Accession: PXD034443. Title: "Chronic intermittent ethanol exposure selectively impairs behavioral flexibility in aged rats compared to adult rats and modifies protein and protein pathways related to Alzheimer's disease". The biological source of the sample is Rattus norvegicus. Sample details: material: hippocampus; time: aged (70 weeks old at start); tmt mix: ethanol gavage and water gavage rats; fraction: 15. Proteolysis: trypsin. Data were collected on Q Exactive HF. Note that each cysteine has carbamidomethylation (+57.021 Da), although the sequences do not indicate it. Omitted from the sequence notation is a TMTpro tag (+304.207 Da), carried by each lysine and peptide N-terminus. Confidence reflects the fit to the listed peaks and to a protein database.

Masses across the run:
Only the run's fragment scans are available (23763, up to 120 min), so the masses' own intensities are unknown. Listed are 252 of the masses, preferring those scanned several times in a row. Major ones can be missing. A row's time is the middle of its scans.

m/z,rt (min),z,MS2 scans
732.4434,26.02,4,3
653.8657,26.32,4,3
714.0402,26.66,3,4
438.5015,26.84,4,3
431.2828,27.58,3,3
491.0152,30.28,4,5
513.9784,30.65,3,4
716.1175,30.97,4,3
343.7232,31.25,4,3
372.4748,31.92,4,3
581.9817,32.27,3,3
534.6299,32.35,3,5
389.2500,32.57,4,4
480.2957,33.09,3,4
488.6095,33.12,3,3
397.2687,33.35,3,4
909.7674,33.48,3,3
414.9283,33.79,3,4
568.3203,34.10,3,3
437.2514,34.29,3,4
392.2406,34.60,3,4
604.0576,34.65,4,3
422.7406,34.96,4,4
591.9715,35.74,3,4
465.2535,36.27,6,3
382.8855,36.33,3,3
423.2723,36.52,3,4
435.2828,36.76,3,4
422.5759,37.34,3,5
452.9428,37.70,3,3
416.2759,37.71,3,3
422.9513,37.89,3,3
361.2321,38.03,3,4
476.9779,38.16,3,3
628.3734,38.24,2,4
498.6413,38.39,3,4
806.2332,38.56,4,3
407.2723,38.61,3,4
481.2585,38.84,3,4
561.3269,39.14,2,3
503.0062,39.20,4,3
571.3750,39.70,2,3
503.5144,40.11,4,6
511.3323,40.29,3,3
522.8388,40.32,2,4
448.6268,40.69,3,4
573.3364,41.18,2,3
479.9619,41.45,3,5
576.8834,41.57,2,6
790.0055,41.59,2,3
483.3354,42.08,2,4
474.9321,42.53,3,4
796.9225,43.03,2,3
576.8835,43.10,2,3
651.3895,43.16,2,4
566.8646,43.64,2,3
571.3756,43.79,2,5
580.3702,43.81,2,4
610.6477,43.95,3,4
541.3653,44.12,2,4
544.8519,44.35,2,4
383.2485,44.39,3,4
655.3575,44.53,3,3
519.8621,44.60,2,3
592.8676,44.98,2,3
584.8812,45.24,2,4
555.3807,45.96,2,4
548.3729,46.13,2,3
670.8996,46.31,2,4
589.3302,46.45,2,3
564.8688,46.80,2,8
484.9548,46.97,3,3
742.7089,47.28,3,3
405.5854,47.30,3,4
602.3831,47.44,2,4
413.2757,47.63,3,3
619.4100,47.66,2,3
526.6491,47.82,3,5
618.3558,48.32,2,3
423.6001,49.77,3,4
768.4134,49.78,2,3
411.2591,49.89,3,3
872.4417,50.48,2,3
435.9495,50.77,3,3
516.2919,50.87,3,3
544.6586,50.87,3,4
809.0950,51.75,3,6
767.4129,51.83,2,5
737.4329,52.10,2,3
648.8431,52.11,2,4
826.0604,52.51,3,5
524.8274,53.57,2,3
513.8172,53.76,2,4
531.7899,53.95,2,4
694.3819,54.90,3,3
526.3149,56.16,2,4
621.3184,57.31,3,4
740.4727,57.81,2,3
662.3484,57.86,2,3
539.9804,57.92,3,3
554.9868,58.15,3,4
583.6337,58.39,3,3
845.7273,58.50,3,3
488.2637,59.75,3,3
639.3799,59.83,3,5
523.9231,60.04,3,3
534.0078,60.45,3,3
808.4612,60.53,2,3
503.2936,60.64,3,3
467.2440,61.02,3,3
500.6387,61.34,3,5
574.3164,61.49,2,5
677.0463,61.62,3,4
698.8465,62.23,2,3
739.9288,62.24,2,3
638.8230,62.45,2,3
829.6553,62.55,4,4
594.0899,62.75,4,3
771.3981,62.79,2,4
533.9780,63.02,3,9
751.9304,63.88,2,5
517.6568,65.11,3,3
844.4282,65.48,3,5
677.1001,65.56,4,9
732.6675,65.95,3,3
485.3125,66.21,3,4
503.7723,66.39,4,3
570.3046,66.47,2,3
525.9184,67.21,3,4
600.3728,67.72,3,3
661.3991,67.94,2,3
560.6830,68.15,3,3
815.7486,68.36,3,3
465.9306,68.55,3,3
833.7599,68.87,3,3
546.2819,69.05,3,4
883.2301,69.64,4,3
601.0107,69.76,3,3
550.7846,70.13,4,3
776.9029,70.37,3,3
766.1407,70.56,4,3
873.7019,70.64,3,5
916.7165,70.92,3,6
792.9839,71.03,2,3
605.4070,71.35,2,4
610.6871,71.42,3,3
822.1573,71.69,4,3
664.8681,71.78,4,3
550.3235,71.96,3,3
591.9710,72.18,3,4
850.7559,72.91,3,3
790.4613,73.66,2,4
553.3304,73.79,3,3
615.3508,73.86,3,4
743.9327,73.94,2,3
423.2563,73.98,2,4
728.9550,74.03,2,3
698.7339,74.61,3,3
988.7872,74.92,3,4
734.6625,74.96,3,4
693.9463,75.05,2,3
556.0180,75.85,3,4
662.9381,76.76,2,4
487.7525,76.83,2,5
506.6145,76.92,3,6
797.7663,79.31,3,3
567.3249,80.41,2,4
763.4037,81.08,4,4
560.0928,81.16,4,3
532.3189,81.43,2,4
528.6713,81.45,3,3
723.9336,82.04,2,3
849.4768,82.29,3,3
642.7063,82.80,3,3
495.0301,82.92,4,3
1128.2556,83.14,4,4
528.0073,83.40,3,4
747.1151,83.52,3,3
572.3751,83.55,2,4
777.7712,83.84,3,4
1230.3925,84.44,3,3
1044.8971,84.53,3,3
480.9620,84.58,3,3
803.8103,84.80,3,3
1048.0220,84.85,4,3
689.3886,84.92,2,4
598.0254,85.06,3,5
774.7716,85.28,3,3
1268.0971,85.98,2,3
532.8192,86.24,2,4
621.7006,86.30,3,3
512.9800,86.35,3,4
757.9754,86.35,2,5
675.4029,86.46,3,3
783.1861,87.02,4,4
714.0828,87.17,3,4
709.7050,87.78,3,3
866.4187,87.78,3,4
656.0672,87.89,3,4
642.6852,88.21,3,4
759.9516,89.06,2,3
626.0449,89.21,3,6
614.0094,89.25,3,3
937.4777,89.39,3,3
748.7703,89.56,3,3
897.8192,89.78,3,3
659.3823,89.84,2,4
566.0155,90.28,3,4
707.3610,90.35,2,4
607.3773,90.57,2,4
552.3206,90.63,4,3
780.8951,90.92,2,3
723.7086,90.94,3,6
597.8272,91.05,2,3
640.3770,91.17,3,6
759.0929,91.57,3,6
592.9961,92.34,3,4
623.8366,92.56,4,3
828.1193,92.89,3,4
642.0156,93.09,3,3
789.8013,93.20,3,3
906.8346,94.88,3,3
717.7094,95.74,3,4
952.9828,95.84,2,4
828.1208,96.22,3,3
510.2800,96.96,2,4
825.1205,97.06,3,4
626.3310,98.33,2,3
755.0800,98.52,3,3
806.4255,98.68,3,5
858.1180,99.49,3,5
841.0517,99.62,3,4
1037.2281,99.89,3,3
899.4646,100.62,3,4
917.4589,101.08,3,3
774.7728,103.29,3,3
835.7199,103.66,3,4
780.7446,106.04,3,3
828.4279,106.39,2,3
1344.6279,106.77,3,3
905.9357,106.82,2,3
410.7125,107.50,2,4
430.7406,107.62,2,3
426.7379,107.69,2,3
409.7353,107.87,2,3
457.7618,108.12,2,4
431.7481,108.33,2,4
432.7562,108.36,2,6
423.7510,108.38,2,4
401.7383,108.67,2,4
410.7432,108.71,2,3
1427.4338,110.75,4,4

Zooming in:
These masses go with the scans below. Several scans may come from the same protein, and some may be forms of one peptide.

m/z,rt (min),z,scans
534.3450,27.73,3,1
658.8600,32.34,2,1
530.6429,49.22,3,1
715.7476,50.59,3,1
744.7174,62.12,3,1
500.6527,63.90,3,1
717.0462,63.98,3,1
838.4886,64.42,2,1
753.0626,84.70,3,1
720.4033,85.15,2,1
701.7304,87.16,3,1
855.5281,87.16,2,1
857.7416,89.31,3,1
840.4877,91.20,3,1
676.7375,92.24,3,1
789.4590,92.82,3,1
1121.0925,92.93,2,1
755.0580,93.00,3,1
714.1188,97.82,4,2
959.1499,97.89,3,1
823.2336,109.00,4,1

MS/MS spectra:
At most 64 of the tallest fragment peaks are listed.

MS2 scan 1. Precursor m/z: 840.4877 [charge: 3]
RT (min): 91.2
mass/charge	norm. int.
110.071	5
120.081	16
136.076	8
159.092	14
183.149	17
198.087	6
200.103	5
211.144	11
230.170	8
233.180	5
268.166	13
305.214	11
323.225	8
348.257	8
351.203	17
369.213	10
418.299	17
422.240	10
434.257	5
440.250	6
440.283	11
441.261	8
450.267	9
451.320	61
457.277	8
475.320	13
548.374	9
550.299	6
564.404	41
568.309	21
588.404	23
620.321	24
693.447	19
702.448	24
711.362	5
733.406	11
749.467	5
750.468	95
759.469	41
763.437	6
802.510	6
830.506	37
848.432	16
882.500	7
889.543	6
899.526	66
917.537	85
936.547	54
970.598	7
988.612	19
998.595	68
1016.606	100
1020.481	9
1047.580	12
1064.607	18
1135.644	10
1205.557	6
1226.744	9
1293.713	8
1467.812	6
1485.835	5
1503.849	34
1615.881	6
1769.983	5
Explained peaks: y1 = 451.32 | y2 = 564.40 | y3 = 693.45 | y4 = 750.47 | y5 = 936.55 | y6 = 1064.61 | y7 = 1135.64 | y9 = 1293.71 | y11 = 1503.85 | b1 = 418.30 | b2 = 475.32 | b3 = 588.40 | b4 = 702.45 | b5 = 759.47 | b6 = 830.51 | b7 = 917.54 | b8 = 1016.61 | b10 = 1226.74 | b15 = 1769.98 | y6-17 = 1047.58 | y11-18 = 1485.84 | b7-18 = 899.53 | b8-18 = 998.60 | a6 = 802.51 | a7 = 889.54 | a8 = 988.61 | internal PL-28 = 183.15 | internal AQ = 200.10 | internal PL = 211.14 | internal PLG = 268.17 | internal PLGT = 369.21 | internal PLGTA = 440.25 | internal PLGTAQ = 568.31 | immonium W = 159.09 | whole tag = 305.21
Ranked matches:
#1 LGLNGASVPLGTAQWGELK, probability 0.99
From: Synaptotagmin-13 (Syt13, Q925B5)

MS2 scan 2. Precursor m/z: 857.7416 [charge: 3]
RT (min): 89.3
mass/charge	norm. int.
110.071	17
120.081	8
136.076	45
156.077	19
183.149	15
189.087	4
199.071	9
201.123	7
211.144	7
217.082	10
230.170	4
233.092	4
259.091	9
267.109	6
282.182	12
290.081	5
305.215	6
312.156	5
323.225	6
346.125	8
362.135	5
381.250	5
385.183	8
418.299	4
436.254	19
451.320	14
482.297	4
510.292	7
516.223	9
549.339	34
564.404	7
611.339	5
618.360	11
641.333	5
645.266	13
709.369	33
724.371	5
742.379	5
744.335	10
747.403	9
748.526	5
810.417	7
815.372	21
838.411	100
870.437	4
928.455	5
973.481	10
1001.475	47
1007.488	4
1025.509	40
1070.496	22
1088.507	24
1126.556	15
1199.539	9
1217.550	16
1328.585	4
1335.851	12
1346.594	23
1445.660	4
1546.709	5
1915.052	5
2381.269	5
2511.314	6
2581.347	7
Explained peaks: y1 = 156.08 | y3 = 385.18 | y4 = 516.22 | y5 = 645.27 | y6 = 744.34 | y7 = 815.37 | y8 = 928.46 | y9 = 1025.51 | y10 = 1126.56 | b1 = 436.25 | b2 = 549.34 | b3 = 709.37 | b4 = 838.41 | b5 = 1001.48 | b6 = 1088.51 | b7 = 1217.55 | b8 = 1346.59 | b9 = 1445.66 | b10 = 1546.71 | y2-17 = 267.11 | y9-18 = 1007.49 | b6-18 = 1070.50 | b7-18 = 1199.54 | b8-18 = 1328.59 | a4 = 810.42 | a5 = 973.48 | internal PI-28 = 183.15 | internal SE-28 = 189.09 | internal SE-18 = 199.07 | internal VT = 201.12 | internal PI = 211.14 | internal SE = 217.08 | internal EE = 259.09 | internal PIA = 282.18 | internal CE = 290.08 | internal SEE = 346.13 | internal EMT = 362.14 | internal PIAV = 381.25 | internal PIAVE = 510.29 | internal PIAVEM = 641.33 | immonium H = 110.07 | immonium Y = 136.08 | whole tag = 305.22
Ranked matches:
#1 MICEYSEEVTPIAVEMTQH, probability 0.99
From: Importin 7 (Predicted), isoform CRA_c (Ipo7, A6I801)

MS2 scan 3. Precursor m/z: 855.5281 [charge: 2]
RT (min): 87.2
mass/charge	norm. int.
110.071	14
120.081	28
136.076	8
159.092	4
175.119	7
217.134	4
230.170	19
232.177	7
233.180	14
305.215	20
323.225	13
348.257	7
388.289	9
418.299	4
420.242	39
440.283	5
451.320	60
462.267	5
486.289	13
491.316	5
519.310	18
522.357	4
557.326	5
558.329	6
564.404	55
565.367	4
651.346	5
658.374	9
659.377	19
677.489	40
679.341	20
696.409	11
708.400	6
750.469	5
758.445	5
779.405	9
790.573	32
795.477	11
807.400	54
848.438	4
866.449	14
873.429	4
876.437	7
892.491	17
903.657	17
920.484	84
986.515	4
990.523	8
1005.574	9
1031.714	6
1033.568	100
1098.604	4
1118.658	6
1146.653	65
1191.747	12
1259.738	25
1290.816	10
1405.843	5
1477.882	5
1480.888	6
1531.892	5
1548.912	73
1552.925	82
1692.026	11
Explained peaks: y1 = 451.32 | y2 = 564.40 | y3 = 677.49 | y4 = 790.57 | y5 = 903.66 | y6 = 1031.71 | y7 = 1191.75 | y8 = 1290.82 | b1 = 420.24 | b2 = 519.31 | b3 = 679.34 | b4 = 807.40 | b5 = 920.48 | b6 = 1033.57 | b7 = 1146.65 | b8 = 1259.74 | a2 = 491.32 | a3 = 651.35 | a4 = 779.41 | a5 = 892.49 | a6 = 1005.57 | a7 = 1118.66 | whole tag = 305.22
Ranked matches:
#1 DVCQLLILK, probability 0.99
From: Growth factor receptor-bound protein 14 (Grb14, O88900)

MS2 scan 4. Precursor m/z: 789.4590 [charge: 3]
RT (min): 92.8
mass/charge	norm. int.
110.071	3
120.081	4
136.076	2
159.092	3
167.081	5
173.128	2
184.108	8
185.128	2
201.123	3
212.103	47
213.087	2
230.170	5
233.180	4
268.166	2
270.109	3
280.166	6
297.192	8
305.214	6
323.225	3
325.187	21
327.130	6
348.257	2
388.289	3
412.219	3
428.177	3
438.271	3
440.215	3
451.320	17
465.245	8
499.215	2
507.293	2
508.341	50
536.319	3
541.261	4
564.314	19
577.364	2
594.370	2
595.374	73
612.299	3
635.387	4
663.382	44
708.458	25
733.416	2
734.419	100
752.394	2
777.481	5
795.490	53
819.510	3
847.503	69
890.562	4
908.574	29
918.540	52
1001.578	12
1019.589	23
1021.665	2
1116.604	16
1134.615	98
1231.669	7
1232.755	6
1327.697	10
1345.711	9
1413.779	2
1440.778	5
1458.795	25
Explained peaks: y1 = 451.32 | y2 = 508.34 | y3 = 595.37 | y4 = 708.46 | y5 = 795.49 | y6 = 908.57 | y7 = 1021.67 | y9 = 1232.76 | b1 = 465.25 | b2 = 564.31 | b3 = 663.38 | b4 = 734.42 | b5 = 847.50 | b6 = 918.54 | b7 = 1019.59 | b8 = 1134.62 | b9 = 1231.67 | b10 = 1345.71 | b11 = 1458.80 | y3-18 = 577.36 | y5-18 = 777.48 | y6-18 = 890.56 | b7-18 = 1001.58 | b8-18 = 1116.60 | b10-18 = 1327.70 | b11-18 = 1440.78 | a2 = 536.32 | a3 = 635.39 | a5 = 819.51 | internal LS-28 = 173.13 | internal PN-28 = 184.11 | internal AL = 185.13 | internal LS = 201.12 | internal PN = 212.10 | internal DP = 213.09 | internal PNI = 325.19 | internal DPN = 327.13 | internal TDPN = 428.18 | internal PNIL = 438.27 | internal DPNI = 440.22 | whole tag = 305.21
Ranked matches:
#1 CVVALATDPNILSLSGK, probability 0.99
From: Dehydrogenase/reductase SDR family member 1 (Dhrs1, F7F1T8)

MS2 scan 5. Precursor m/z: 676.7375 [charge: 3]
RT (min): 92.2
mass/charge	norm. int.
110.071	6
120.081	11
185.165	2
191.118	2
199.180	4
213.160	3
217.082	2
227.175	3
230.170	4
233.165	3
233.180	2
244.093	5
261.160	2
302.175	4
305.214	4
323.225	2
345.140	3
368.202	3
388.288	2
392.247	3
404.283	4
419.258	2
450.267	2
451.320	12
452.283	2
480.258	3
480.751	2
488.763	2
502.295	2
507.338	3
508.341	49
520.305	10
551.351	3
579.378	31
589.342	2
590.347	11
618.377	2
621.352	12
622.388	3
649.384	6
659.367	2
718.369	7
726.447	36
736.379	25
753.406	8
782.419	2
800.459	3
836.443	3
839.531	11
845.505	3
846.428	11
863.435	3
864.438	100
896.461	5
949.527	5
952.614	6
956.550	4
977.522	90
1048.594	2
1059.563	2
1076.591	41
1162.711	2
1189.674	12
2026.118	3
Explained peaks: y1 = 451.32 | y2 = 508.34 | y3 = 579.38 | y4 = 726.45 | y5 = 839.53 | y6 = 952.61 | b1 = 392.25 | b2 = 520.31 | b3 = 621.35 | b4 = 736.38 | b5 = 864.44 | b6 = 977.52 | b7 = 1076.59 | b8 = 1189.67 | b2-18 = 502.30 | b4-18 = 718.37 | b5-18 = 846.43 | b7-17 = 1059.56 | a5 = 836.44 | a6 = 949.53 | a7 = 1048.59 | internal LV-28 = 185.17 | internal LI-28 = 199.18 | internal LV = 213.16 | internal TD = 217.08 | internal LI = 227.18 | internal IF-28 = 233.17 | internal DQ = 244.09 | internal IF = 261.16 | internal QTD = 345.14 | immonium F = 120.08 | whole tag = 305.21
Ranked matches:
#1 SQTDQLVLIFAGK, probability 0.99
From: Ubiquilin 2 (Ubqln2, D4AA63)

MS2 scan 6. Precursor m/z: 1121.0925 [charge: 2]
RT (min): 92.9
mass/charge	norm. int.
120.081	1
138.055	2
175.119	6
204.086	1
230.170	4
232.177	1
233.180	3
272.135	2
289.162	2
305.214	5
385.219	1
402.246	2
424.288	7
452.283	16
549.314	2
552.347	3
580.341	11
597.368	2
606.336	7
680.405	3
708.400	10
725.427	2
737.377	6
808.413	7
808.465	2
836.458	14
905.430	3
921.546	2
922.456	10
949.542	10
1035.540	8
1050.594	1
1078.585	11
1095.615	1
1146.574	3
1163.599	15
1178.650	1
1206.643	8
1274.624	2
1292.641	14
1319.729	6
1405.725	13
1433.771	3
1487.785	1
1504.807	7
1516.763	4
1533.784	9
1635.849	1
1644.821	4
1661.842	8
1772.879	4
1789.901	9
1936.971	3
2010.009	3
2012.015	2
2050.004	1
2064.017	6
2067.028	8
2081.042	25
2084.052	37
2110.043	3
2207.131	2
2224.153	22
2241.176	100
Explained peaks: y1 = 175.12 | y2 = 289.16 | y3 = 402.25 | y4 = 549.31 | y5 = 606.34 | y6 = 737.38 | y7 = 808.41 | y8 = 922.46 | y9 = 1035.54 | y10 = 1163.60 | y11 = 1292.64 | y12 = 1405.73 | y13 = 1533.78 | y14 = 1661.84 | y15 = 1789.90 | b1 = 452.28 | b2 = 580.34 | b3 = 708.40 | b4 = 836.46 | b5 = 949.54 | b6 = 1078.59 | b7 = 1206.64 | b8 = 1319.73 | b9 = 1433.77 | b10 = 1504.81 | b11 = 1635.85 | y2-17 = 272.14 | y3-17 = 385.22 | y8-17 = 905.43 | y10-17 = 1146.57 | y11-18 = 1274.62 | y13-17 = 1516.76 | y14-17 = 1644.82 | y15-17 = 1772.88 | b10-17 = 1487.79 | a1 = 424.29 | a2 = 552.35 | a3 = 680.41 | a4 = 808.47 | a5 = 921.55 | a6 = 1050.59 | a7 = 1178.65 | prec = 2241.18 | immonium F = 120.08 | whole tag = 305.21
Ranked matches:
#1 FQQQLEQLNAMGFLNR, probability 0.99
From: Ubiquilin 2 (Ubqln2, D4AA63)

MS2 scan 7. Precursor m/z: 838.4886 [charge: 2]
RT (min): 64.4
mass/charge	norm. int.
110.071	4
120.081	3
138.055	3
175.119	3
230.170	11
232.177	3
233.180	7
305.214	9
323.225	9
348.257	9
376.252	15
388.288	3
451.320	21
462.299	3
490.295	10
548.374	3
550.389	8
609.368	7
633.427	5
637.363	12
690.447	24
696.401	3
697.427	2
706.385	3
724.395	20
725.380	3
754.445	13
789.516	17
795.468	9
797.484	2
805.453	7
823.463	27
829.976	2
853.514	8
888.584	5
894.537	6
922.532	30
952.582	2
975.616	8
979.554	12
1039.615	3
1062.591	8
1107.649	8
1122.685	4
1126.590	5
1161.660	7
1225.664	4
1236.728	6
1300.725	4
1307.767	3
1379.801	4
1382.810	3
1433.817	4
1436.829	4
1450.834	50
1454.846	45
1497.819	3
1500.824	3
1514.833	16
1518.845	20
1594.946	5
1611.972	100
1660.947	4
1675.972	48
Explained peaks: y1 = 451.32 | y2 = 550.39 | y3 = 697.43 | y4 = 754.45 | y5 = 853.51 | y6 = 952.58 | y7 = 1039.62 | y9 = 1300.73 | b1 = 376.25 | b2 = 490.30 | b3 = 637.36 | b4 = 724.40 | b5 = 823.46 | b6 = 922.53 | b7 = 979.55 | b8 = 1126.59 | b9 = 1225.66 | y3-64 = 633.43 | y4-64 = 690.45 | y5-64 = 789.52 | y6-64 = 888.58 | y7-64 = 975.62 | y8-64 = 1122.69 | y9-64 = 1236.73 | b4-18 = 706.39 | b5-18 = 805.45 | b8-64 = 1062.59 | b9-64 = 1161.66 | a1 = 348.26 | a2 = 462.30 | a3 = 609.37 | a4 = 696.40 | a5 = 795.47 | a6 = 894.54 | prec-17(2+) = 829.98 | prec = 1675.97 | immonium F = 120.08 | whole tag = 305.21
Ranked matches:
#1 ANFSVVGM[+15.9949]VK, probability 0.99
From: Wolframin ER transmembrane glycoprotein (Wfs1, E9PT53)

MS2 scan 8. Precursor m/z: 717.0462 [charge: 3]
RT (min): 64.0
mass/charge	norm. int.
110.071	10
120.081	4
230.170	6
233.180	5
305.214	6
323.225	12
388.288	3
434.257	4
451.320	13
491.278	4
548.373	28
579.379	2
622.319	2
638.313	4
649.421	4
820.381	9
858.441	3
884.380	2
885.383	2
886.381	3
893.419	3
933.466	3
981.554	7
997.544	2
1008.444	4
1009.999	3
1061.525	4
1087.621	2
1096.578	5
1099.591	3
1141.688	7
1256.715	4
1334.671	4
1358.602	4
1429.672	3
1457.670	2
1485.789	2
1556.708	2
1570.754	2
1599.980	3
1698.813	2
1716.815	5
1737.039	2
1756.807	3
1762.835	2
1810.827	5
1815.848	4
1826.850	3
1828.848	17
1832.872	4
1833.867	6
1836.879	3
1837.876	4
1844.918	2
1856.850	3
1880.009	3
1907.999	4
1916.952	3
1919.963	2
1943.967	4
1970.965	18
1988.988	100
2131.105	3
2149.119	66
Explained peaks: no assignments
Ranked matches: none found

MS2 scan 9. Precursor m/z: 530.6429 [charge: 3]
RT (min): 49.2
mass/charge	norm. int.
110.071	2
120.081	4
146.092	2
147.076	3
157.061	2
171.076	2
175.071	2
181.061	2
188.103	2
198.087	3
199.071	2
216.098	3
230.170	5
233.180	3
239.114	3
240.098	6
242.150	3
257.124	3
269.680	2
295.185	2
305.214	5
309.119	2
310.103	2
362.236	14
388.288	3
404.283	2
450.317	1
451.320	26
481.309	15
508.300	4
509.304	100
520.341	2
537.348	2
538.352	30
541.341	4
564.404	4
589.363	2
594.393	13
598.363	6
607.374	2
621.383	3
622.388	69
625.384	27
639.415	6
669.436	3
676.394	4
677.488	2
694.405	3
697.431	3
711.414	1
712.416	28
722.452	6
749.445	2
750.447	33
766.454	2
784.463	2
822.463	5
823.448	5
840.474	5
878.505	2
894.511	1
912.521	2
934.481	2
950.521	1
Explained peaks: y1 = 451.32 | y2 = 538.35 | y2(2+) = 269.68 | y3 = 625.38 | y4 = 712.42 | y5 = 840.47 | b1 = 362.24 | b2 = 509.30 | b3 = 622.39 | b4 = 750.45 | b5 = 878.51 | y2-18 = 520.34 | y3-18 = 607.37 | y4-18 = 694.41 | y5-18 = 822.46 | y5-17 = 823.45 | y6-18 = 950.52 | a2 = 481.31 | a3 = 594.39 | a4 = 722.45 | internal SS-28 = 147.08 | internal SS-18 = 157.06 | internal SS = 175.07 | internal QS-28 = 188.10 | internal QS-18 = 198.09 | internal QS = 216.10 | internal LQ = 242.15 | internal QQ = 257.12 | immonium F = 120.08 | whole tag = 305.21
Ranked matches:
#1 GFLQQSSSK, probability 0.99
From: Sodium-coupled neutral amino acid transporter 3 (Slc38a3, Q9JHZ9)

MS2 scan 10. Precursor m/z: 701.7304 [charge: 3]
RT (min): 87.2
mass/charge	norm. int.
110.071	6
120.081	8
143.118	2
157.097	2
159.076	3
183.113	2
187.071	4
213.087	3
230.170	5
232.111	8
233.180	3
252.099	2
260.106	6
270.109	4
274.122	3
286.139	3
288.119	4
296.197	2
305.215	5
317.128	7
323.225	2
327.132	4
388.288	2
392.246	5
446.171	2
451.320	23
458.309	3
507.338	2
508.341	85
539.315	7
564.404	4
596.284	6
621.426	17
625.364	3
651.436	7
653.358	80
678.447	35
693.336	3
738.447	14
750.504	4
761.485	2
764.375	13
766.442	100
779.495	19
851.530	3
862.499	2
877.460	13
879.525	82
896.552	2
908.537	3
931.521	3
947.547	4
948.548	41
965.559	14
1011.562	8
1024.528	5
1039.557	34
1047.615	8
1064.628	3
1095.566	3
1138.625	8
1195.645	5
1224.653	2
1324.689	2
Explained peaks: y1 = 451.32 | y2 = 508.34 | y3 = 621.43 | y4 = 678.45 | y5 = 779.50 | y6 = 908.54 | y7 = 965.56 | y8 = 1064.63 | y9 = 1224.65 | b1 = 392.25 | b2 = 539.32 | b3 = 653.36 | b4 = 766.44 | b5 = 879.53 | b6 = 1039.56 | b7 = 1138.63 | b8 = 1195.65 | b9 = 1324.69 | y5-18 = 761.49 | y7-18 = 947.55 | b5-17 = 862.50 | a3 = 625.36 | a4 = 738.45 | a5 = 851.53 | a6 = 1011.56 | internal VG = 157.10 | internal TG = 159.08 | internal GE = 187.07 | internal CV-28 = 232.11 | internal CV = 260.11 | internal GET-18 = 270.11 | internal LC = 274.12 | internal VGE = 286.14 | internal GET = 288.12 | internal CVG = 317.13 | internal CVGE = 446.17 | immonium F = 120.08 | whole tag = 305.22
Ranked matches:
#1 SFNILCVGETGIGK, probability 0.99
From: Septin-8 (Septin8, B0BNF1)

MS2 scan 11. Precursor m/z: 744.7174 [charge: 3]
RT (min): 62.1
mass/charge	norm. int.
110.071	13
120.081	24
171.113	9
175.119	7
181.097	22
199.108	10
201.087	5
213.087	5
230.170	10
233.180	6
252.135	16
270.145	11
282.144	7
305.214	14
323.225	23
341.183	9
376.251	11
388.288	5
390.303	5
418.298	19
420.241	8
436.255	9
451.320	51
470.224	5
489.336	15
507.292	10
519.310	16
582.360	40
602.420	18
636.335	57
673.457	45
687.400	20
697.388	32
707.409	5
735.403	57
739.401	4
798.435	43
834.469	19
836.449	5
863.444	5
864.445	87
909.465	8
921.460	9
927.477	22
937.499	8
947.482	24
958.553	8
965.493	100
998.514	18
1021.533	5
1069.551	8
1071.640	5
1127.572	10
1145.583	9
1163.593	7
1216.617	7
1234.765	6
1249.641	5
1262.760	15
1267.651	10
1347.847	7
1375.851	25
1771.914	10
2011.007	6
Explained peaks: y1 = 451.32 | y2 = 582.36 | y3 = 697.39 | y4 = 798.44 | y5 = 927.48 | y6 = 998.51 | y7 = 1069.55 | y9 = 1267.65 | b1 = 436.26 | b2 = 507.29 | b3 = 636.34 | b4 = 735.40 | b5 = 864.45 | b6 = 965.49 | b8 = 1163.59 | y5-18 = 909.47 | y9-18 = 1249.64 | b6-18 = 947.48 | b8-18 = 1145.58 | b9-18 = 1216.62 | a4 = 707.41 | a5 = 836.45 | a6 = 937.50 | internal TP-28 = 171.11 | internal TP-18 = 181.10 | internal TP = 199.11 | internal AE = 201.09 | internal PTA-18 = 252.14 | internal PTA = 270.15 | internal PTAA = 341.18 | internal PTAAE = 470.22 | whole tag = 305.21
Ranked matches:
#1 MAEVETPTAAETDMK, probability 0.99
From: Transmembrane protein 222 (Tmem222, A0A8I6AIW6)

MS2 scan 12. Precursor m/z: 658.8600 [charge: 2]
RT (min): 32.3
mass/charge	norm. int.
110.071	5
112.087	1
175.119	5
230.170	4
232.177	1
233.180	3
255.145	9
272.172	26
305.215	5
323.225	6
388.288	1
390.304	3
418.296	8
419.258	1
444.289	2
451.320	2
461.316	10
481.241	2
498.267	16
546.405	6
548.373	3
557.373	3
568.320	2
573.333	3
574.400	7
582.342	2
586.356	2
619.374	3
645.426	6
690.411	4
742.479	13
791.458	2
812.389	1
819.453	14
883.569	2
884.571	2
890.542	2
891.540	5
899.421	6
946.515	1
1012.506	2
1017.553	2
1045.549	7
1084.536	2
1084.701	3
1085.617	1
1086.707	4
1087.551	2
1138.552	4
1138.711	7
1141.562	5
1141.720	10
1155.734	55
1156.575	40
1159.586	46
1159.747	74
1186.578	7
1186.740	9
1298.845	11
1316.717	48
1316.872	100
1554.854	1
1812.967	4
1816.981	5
Explained peaks: y1 = 175.12 | y2 = 272.17 | y4 = 498.27 | y7 = 812.39 | y8 = 899.42 | b1 = 418.30 | b3 = 619.37 | b4 = 690.41 | b5 = 819.45 | b7 = 1045.55 | y2-17 = 255.15 | y4-17 = 481.24 | a1 = 390.30 | a5 = 791.46 | a7 = 1017.55 | prec = 1316.72 | immonium R-17 = 112.09 | whole tag = 305.22
Ranked matches:
#1 ISNAEPEPR, probability 0.99
From: Septin-8 (Septin8, B0BNF1)

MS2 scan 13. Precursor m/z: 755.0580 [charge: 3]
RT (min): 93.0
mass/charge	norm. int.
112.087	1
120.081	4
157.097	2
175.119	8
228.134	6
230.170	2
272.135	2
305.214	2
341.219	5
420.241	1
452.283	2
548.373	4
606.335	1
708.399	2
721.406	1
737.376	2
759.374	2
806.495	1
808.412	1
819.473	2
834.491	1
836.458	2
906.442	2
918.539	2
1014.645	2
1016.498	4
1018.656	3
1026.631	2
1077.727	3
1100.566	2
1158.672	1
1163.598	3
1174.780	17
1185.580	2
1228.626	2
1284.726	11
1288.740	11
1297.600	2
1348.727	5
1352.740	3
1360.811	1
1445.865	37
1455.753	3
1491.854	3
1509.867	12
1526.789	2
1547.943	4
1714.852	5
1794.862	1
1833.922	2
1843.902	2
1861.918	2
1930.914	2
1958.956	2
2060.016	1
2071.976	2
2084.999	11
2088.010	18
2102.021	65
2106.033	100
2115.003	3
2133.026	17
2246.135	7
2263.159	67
Explained peaks: y1 = 175.12 | y5 = 606.34 | y6 = 737.38 | y7 = 808.41 | y10 = 1163.60 | y15(2+) = 906.44 | b1 = 452.28 | b3 = 708.40 | b4 = 836.46 | b6 = 1100.57 | b7 = 1228.63 | b9 = 1455.75 | b10 = 1526.79 | b12 = 1714.85 | b13 = 1861.92 | y2-17 = 272.14 | y11-17 = 1297.60 | y15-17 = 1794.86 | b13-18 = 1843.90 | a13 = 1833.92 | prec = 2263.16 | immonium R-17 = 112.09 | immonium F = 120.08 | whole tag = 305.21
Ranked matches:
#1 FQQQLEQLNAMGFLNR plus a sodium ion in place of a proton (+21.982 Da), site not determined, probability 0.40
From: Ubiquilin 2 (Ubqln2, D4AA63), if the peptide is right

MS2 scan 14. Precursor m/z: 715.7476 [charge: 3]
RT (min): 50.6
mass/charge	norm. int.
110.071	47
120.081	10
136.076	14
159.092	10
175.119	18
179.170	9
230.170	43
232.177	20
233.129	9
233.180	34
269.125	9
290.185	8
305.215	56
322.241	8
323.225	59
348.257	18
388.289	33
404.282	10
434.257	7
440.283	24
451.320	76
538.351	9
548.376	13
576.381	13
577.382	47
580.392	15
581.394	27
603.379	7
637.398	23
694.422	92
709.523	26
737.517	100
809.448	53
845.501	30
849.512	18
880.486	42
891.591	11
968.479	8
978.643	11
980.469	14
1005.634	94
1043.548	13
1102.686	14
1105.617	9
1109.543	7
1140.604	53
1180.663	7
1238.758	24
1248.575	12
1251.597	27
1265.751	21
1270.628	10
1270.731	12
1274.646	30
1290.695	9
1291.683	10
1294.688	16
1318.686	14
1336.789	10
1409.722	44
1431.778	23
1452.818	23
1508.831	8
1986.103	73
Explained peaks: y1 = 451.32 | y2 = 637.40 | y3 = 694.42 | y4 = 809.45 | y5 = 880.49 | y6 = 1043.55 | y7 = 1140.60 | b1 = 737.52 | b3 = 891.59 | b4 = 1005.63 | b5 = 1102.69 | b6 = 1265.75 | b7 = 1336.79 | b9 = 1508.83 | a1 = 709.52 | internal PGN = 269.13 | immonium Y = 136.08 | immonium W = 159.09 | whole tag = 305.22
Ranked matches:
#1 KPGNPYAN[+0.9840]GWK, probability 0.99
From: RNA binding protein fox-1 homolog (Rbfox3, A6HL63)

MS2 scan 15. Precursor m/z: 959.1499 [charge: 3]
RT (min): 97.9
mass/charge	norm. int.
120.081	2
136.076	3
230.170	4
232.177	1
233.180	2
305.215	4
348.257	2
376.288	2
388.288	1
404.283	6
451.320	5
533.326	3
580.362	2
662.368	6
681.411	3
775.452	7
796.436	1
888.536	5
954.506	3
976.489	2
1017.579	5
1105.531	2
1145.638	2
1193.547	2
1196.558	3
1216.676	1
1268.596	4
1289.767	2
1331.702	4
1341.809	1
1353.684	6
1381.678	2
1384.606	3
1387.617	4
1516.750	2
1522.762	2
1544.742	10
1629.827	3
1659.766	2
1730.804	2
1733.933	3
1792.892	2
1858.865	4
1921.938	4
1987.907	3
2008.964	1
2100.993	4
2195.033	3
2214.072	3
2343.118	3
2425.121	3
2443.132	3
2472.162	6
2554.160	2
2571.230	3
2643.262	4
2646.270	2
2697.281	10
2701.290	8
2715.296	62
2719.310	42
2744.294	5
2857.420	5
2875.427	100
Explained peaks: y1 = 451.32 | y2 = 580.36 | y3 = 681.41 | y6 = 954.51 | y10 = 1522.76 | y11 = 1659.77 | y12 = 1730.80 | y13 = 1858.87 | y14 = 1987.91 | y15 = 2100.99 | y16 = 2214.07 | y17 = 2343.12 | y18 = 2472.16 | b1 = 404.28 | b2 = 533.33 | b3 = 662.37 | b4 = 775.45 | b5 = 888.54 | b6 = 1017.58 | b7 = 1145.64 | b8 = 1216.68 | b9 = 1353.68 | b10 = 1516.75 | b11 = 1629.83 | b12 = 1792.89 | b13 = 1921.94 | b14 = 2008.96 | b16 = 2195.03 | b18 = 2425.12 | a1 = 376.29 | prec = 2875.43 | immonium Y = 136.08 | whole tag = 305.22
Ranked matches:
#1 VEEILEQADYLYESGETEK, carrying a sodium ion in place of a proton (+21.982 Da) at an undetermined site, probability 0.90
From: Regulator of microtubule dynamics protein 1 (Rmdn1, Q4G069)

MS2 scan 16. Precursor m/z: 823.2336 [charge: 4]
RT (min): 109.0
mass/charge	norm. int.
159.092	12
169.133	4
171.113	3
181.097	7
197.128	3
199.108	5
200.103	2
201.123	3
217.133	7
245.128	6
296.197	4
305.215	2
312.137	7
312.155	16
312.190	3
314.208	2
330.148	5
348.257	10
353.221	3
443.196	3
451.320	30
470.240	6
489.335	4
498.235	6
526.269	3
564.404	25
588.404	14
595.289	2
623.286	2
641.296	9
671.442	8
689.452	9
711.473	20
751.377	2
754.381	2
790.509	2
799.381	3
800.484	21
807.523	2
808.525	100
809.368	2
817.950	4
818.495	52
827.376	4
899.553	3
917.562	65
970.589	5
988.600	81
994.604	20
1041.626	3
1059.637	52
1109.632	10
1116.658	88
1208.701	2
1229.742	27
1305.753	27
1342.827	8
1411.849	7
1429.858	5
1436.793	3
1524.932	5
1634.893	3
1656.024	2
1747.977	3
Explained peaks: y1 = 451.32 | y2 = 564.40 | y3 = 711.47 | y4 = 808.53 | y5 = 994.60 | y6 = 1109.63 | y7 = 1208.70 | y8 = 1305.75 | y9 = 1436.79 | y11 = 1634.89 | y11(2+) = 817.95 | y12 = 1747.98 | b2 = 489.34 | b3 = 588.40 | b4 = 689.45 | b5 = 818.50 | b6 = 917.56 | b7 = 988.60 | b8 = 1059.64 | b9 = 1116.66 | b10 = 1229.74 | b11 = 1342.83 | b12 = 1429.86 | b14 = 1656.02 | y4-18 = 790.51 | b4-18 = 671.44 | b5-18 = 800.48 | b6-18 = 899.55 | b7-18 = 970.59 | b8-18 = 1041.63 | b12-18 = 1411.85 | b13-18 = 1524.93 | a1 = 348.26 | internal PV-28 = 169.13 | internal VA = 171.11 | internal PT-18 = 181.10 | internal PV = 197.13 | internal PT = 199.11 | internal AAG = 200.10 | internal VT = 201.12 | internal PF-28 = 217.13 | internal PF = 245.13 | internal LVT-18 = 296.20 | internal PTM-18 = 312.14 | internal PVD = 312.16 | internal LPT = 312.19 | internal LVT = 314.21 | internal PTM = 330.15 | internal MPVD = 443.20 | internal PVDW = 498.24 | internal PTMPV = 526.27 | internal PVDWP = 595.29 | internal PTMPVD = 641.30 | immonium W = 159.09 | whole tag = 305.22
Ranked matches:
#1 ALVTEVAAGLLSLLPTMPVDWPFLK, probability 0.99
From: Wolframin ER transmembrane glycoprotein (Wfs1, E9PT53)

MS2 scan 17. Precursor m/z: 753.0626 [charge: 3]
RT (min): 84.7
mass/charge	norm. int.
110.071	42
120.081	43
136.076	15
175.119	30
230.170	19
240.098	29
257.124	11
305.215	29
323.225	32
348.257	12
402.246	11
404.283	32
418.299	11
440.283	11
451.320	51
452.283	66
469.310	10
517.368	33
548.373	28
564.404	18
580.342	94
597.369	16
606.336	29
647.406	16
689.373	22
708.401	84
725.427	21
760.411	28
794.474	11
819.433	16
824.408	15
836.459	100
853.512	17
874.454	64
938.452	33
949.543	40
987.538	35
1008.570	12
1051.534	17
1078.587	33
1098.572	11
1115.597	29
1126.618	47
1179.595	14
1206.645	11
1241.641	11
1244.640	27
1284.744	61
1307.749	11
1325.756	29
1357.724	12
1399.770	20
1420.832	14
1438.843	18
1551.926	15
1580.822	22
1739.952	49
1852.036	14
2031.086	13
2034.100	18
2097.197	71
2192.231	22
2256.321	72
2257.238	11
Compared with scan 6, the neutral mass is about 16.00 Da heavier. Recurring here: that scan's b3, b4, b5, b6, b7, y1, y3 and y5. Moved by the same mass: scan 6's y7 to 824.41, y8 to 938.45, y9 to 1051.53, y10 to 1179.60.
Explained peaks: y1 = 175.12 | y3 = 402.25 | y5 = 606.34 | y7 = 824.41 | y8 = 938.45 | y9 = 1051.53 | y10 = 1179.60 | b1 = 452.28 | b2 = 580.34 | b3 = 708.40 | b4 = 836.46 | b5 = 949.54 | b6 = 1078.59 | b7 = 1206.65 | y6-64 = 689.37 | y7-64 = 760.41 | y8-64 = 874.45 | y9-64 = 987.54 | y10-64 = 1115.60 | y11-64 = 1244.64 | y12-64 = 1357.72 | b4-17 = 819.43 | immonium F = 120.08 | whole tag = 305.22
Ranked matches:
#1 FQQQLEQLNAM[+15.9949]GFLNR, probability 0.99
From: Ubiquilin 2 (Ubqln2, D4AA63)

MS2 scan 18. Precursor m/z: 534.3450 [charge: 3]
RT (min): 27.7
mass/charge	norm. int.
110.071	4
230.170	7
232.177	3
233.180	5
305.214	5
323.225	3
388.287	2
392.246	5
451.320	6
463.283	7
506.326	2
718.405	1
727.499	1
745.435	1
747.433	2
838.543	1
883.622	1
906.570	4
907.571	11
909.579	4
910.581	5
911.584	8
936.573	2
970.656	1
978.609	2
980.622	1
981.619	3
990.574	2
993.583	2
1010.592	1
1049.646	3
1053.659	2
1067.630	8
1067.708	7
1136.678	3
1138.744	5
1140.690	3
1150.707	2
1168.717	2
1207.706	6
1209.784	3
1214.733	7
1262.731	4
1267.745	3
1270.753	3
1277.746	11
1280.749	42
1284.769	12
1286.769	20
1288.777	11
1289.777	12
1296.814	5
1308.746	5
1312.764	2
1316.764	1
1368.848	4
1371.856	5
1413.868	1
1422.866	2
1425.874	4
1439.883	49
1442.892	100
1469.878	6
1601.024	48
Explained peaks: y1 = 451.32 | y2 = 883.62 | y3 = 970.66 | y4 = 1067.71 | y5 = 1138.74 | y6 = 1209.78 | b1 = 392.25 | b2 = 463.28 | b5 = 718.41 | b6 = 1150.71 | a3 = 506.33 | prec = 1601.02 | whole tag = 305.21
Ranked matches:
#1 SAAPSKK, probability 0.90
From: Poly [ADP-ribose] polymerase 1 (Parp1, P27008)

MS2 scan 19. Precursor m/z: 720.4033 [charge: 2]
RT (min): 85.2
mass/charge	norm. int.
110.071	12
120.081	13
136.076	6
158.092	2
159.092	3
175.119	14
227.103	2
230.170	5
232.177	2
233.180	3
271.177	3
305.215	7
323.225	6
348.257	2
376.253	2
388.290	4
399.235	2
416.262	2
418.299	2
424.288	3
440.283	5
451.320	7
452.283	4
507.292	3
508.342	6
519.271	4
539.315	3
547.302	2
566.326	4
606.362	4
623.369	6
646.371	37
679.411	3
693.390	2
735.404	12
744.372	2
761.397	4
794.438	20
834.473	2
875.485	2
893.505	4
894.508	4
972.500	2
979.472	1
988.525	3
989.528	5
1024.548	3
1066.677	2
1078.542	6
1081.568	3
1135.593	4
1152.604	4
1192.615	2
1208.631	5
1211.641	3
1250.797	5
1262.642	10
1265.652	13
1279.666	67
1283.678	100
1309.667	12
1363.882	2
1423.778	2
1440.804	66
Explained peaks: y1 = 175.12 | y4 = 416.26 | y5 = 547.30 | y6 = 646.37 | y7 = 761.40 | y9 = 988.53 | b1 = 452.28 | b2 = 566.33 | b3 = 679.41 | b4 = 794.44 | b5 = 893.51 | b6 = 1024.55 | b7 = 1081.57 | b8 = 1152.60 | y1-17 = 158.09 | y2-17 = 271.18 | y4-17 = 399.24 | y7-17 = 744.37 | a1 = 424.29 | immonium F = 120.08 | whole tag = 305.22 | b5 13C = 894.51
Ranked matches:
#1 FNLDVMGAIR, probability 0.99
From: Integrin alpha-7 (Itga7, Q63258)

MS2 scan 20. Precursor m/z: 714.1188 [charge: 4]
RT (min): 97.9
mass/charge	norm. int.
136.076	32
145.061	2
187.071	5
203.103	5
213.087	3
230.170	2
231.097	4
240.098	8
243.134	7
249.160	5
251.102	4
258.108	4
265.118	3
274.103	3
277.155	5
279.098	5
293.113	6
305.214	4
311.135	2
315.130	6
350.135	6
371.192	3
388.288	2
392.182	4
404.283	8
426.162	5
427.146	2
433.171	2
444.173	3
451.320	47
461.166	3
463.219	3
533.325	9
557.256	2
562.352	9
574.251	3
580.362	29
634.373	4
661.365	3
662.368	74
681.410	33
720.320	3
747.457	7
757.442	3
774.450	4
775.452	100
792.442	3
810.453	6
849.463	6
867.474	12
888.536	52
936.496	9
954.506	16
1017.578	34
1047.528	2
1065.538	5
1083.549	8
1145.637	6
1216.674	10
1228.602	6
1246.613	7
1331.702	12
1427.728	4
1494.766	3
Relative to scan 15, this peptide measures about 21.98 Da lighter. Recurring here: that scan's b5, b6, b7, b8, y1, y2, y3 and y6. Shifted by that mass: scan 15's b9 to 1331.70, b10 to 1494.77.
Explained peaks: y1 = 451.32 | y2 = 580.36 | y3 = 681.41 | y4 = 810.45 | y5 = 867.47 | y6 = 954.51 | y7 = 1083.55 | y8 = 1246.61 | b1 = 404.28 | b2 = 533.33 | b3 = 662.37 | b4 = 775.45 | b5 = 888.54 | b6 = 1017.58 | b7 = 1145.64 | b8 = 1216.67 | b9 = 1331.70 | b10 = 1494.77 | y2-18 = 562.35 | y4-18 = 792.44 | y5-18 = 849.46 | y6-18 = 936.50 | y7-18 = 1065.54 | y8-18 = 1228.60 | b4-18 = 757.44 | a3 = 634.37 | a4 = 747.46 | internal SG = 145.06 | internal AD = 187.07 | internal ET-28 = 203.10 | internal ET-18 = 213.09 | internal ET = 231.10 | internal EQ-18 = 240.10 | internal EI = 243.13 | internal YL-28 = 249.16 | internal DY-28 = 251.10 | internal EQ = 258.11 | internal YE-28 = 265.12 | internal ESG = 274.10 | internal YL = 277.16 | internal DY = 279.10 | internal YE = 293.11 | internal QAD = 315.13 | internal ADY = 350.14 | internal LEQ = 371.19 | internal DYL = 392.18 | internal EQAD = 444.17 | internal ADYL = 463.22 | immonium Y = 136.08 | whole tag = 305.21
Ranked matches:
#1 VEEILEQADYLYESGETEK, probability 0.99
From: Regulator of microtubule dynamics protein 1 (Rmdn1, Q4G069)

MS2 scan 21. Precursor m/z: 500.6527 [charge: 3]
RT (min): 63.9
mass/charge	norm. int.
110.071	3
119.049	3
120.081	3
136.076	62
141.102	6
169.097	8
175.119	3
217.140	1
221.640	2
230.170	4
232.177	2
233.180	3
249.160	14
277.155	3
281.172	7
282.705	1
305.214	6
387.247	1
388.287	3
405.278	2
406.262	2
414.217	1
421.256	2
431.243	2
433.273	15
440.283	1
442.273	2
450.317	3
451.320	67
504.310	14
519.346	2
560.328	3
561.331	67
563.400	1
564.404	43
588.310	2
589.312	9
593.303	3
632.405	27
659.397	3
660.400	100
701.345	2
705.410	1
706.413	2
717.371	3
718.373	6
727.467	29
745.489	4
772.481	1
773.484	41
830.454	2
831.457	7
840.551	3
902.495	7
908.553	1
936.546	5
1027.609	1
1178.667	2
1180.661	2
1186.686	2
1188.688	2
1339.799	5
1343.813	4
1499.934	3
Explained peaks: y1 = 451.32 | y2 = 564.40 | y2(2+) = 282.71 | y3 = 727.47 | y4 = 840.55 | b1 = 433.27 | b2 = 504.31 | b3 = 561.33 | b4 = 660.40 | b5 = 773.48 | b6 = 936.55 | a1 = 405.28 | a4 = 632.41 | a5 = 745.49 | a6 = 908.55 | prec = 1499.93 | internal IY-28 = 249.16 | internal IY = 277.16 | immonium Y = 136.08 | whole tag = 305.21
Ranked matches:
#1 QAGVIYLK, probability 0.99
From: Importin 7 (Predicted), isoform CRA_c (Ipo7, A6I801)

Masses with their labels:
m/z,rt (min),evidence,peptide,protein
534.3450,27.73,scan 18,SAAPSKK,Parp1
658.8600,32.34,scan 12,ISNAEPEPR,Septin8
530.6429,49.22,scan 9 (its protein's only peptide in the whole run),GFLQQSSSK,Slc38a3 (rests on one peptide)
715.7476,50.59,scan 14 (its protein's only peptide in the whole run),KPGNPYAN[+0.9840]GWK,Rbfox3 (rests on one peptide)
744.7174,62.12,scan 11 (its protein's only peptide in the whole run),MAEVETPTAAETDMK,Tmem222 (rests on one peptide)
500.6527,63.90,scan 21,QAGVIYLK,Ipo7
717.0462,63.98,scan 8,unknown,-
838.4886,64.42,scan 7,ANFSVVGM[+15.9949]VK,Wfs1
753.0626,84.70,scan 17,FQQQLEQLNAM[+15.9949]GFLNR,Ubqln2
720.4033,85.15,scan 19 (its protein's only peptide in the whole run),FNLDVMGAIR,Itga7 (rests on one peptide)
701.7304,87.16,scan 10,SFNILCVGETGIGK,Septin8
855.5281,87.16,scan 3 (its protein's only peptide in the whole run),DVCQLLILK,Grb14 (rests on one peptide)
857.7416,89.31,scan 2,MICEYSEEVTPIAVEMTQH,Ipo7
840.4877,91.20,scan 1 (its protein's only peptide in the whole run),LGLNGASVPLGTAQWGELK,Syt13 (rests on one peptide)
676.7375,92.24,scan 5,SQTDQLVLIFAGK,Ubqln2
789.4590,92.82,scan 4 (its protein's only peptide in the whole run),CVVALATDPNILSLSGK,Dhrs1 (rests on one peptide)
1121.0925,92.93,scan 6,FQQQLEQLNAMGFLNR,Ubqln2
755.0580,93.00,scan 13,FQQQLEQLNAMGFLNR with a sodium ion in place of a proton (+21.982 Da); the site is not settled (only a guess),"Ubqln2, if the peptide is right"
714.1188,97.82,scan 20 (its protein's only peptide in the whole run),VEEILEQADYLYESGETEK,Rmdn1 (rests on one peptide)
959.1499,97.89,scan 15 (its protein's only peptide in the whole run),"VEEILEQADYLYESGETEK, carrying a sodium ion in place of a proton (+21.982 Da) at an undetermined site",Rmdn1 (rests on one peptide)
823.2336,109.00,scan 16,ALVTEVAAGLLSLLPTMPVDWPFLK,Wfs1

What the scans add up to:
- Scans 2 and 21: 2 peptides of Importin 7 (Predicted), isoform CRA_c (Ipo7, A6I801). These scans cover residues 54-61 and 565-583 of its 1038 residues.
- Scans 5, 6 and 17: 2 peptides of Ubiquilin 2 (Ubqln2, D4AA63). These scans cover residues 67-79 and 596-611 of its 638 residues. Scan 13 may belong here too.
- Scans 7 and 16: 2 peptides of Wolframin ER transmembrane glycoprotein (Wfs1, E9PT53). These scans cover residues 513-537 and 671-680 of its 943 residues.
- Scans 10 and 12: 2 peptides of Septin-8 (Septin8, B0BNF1). These scans cover residues 9-17 and 44-57 of its 442 residues.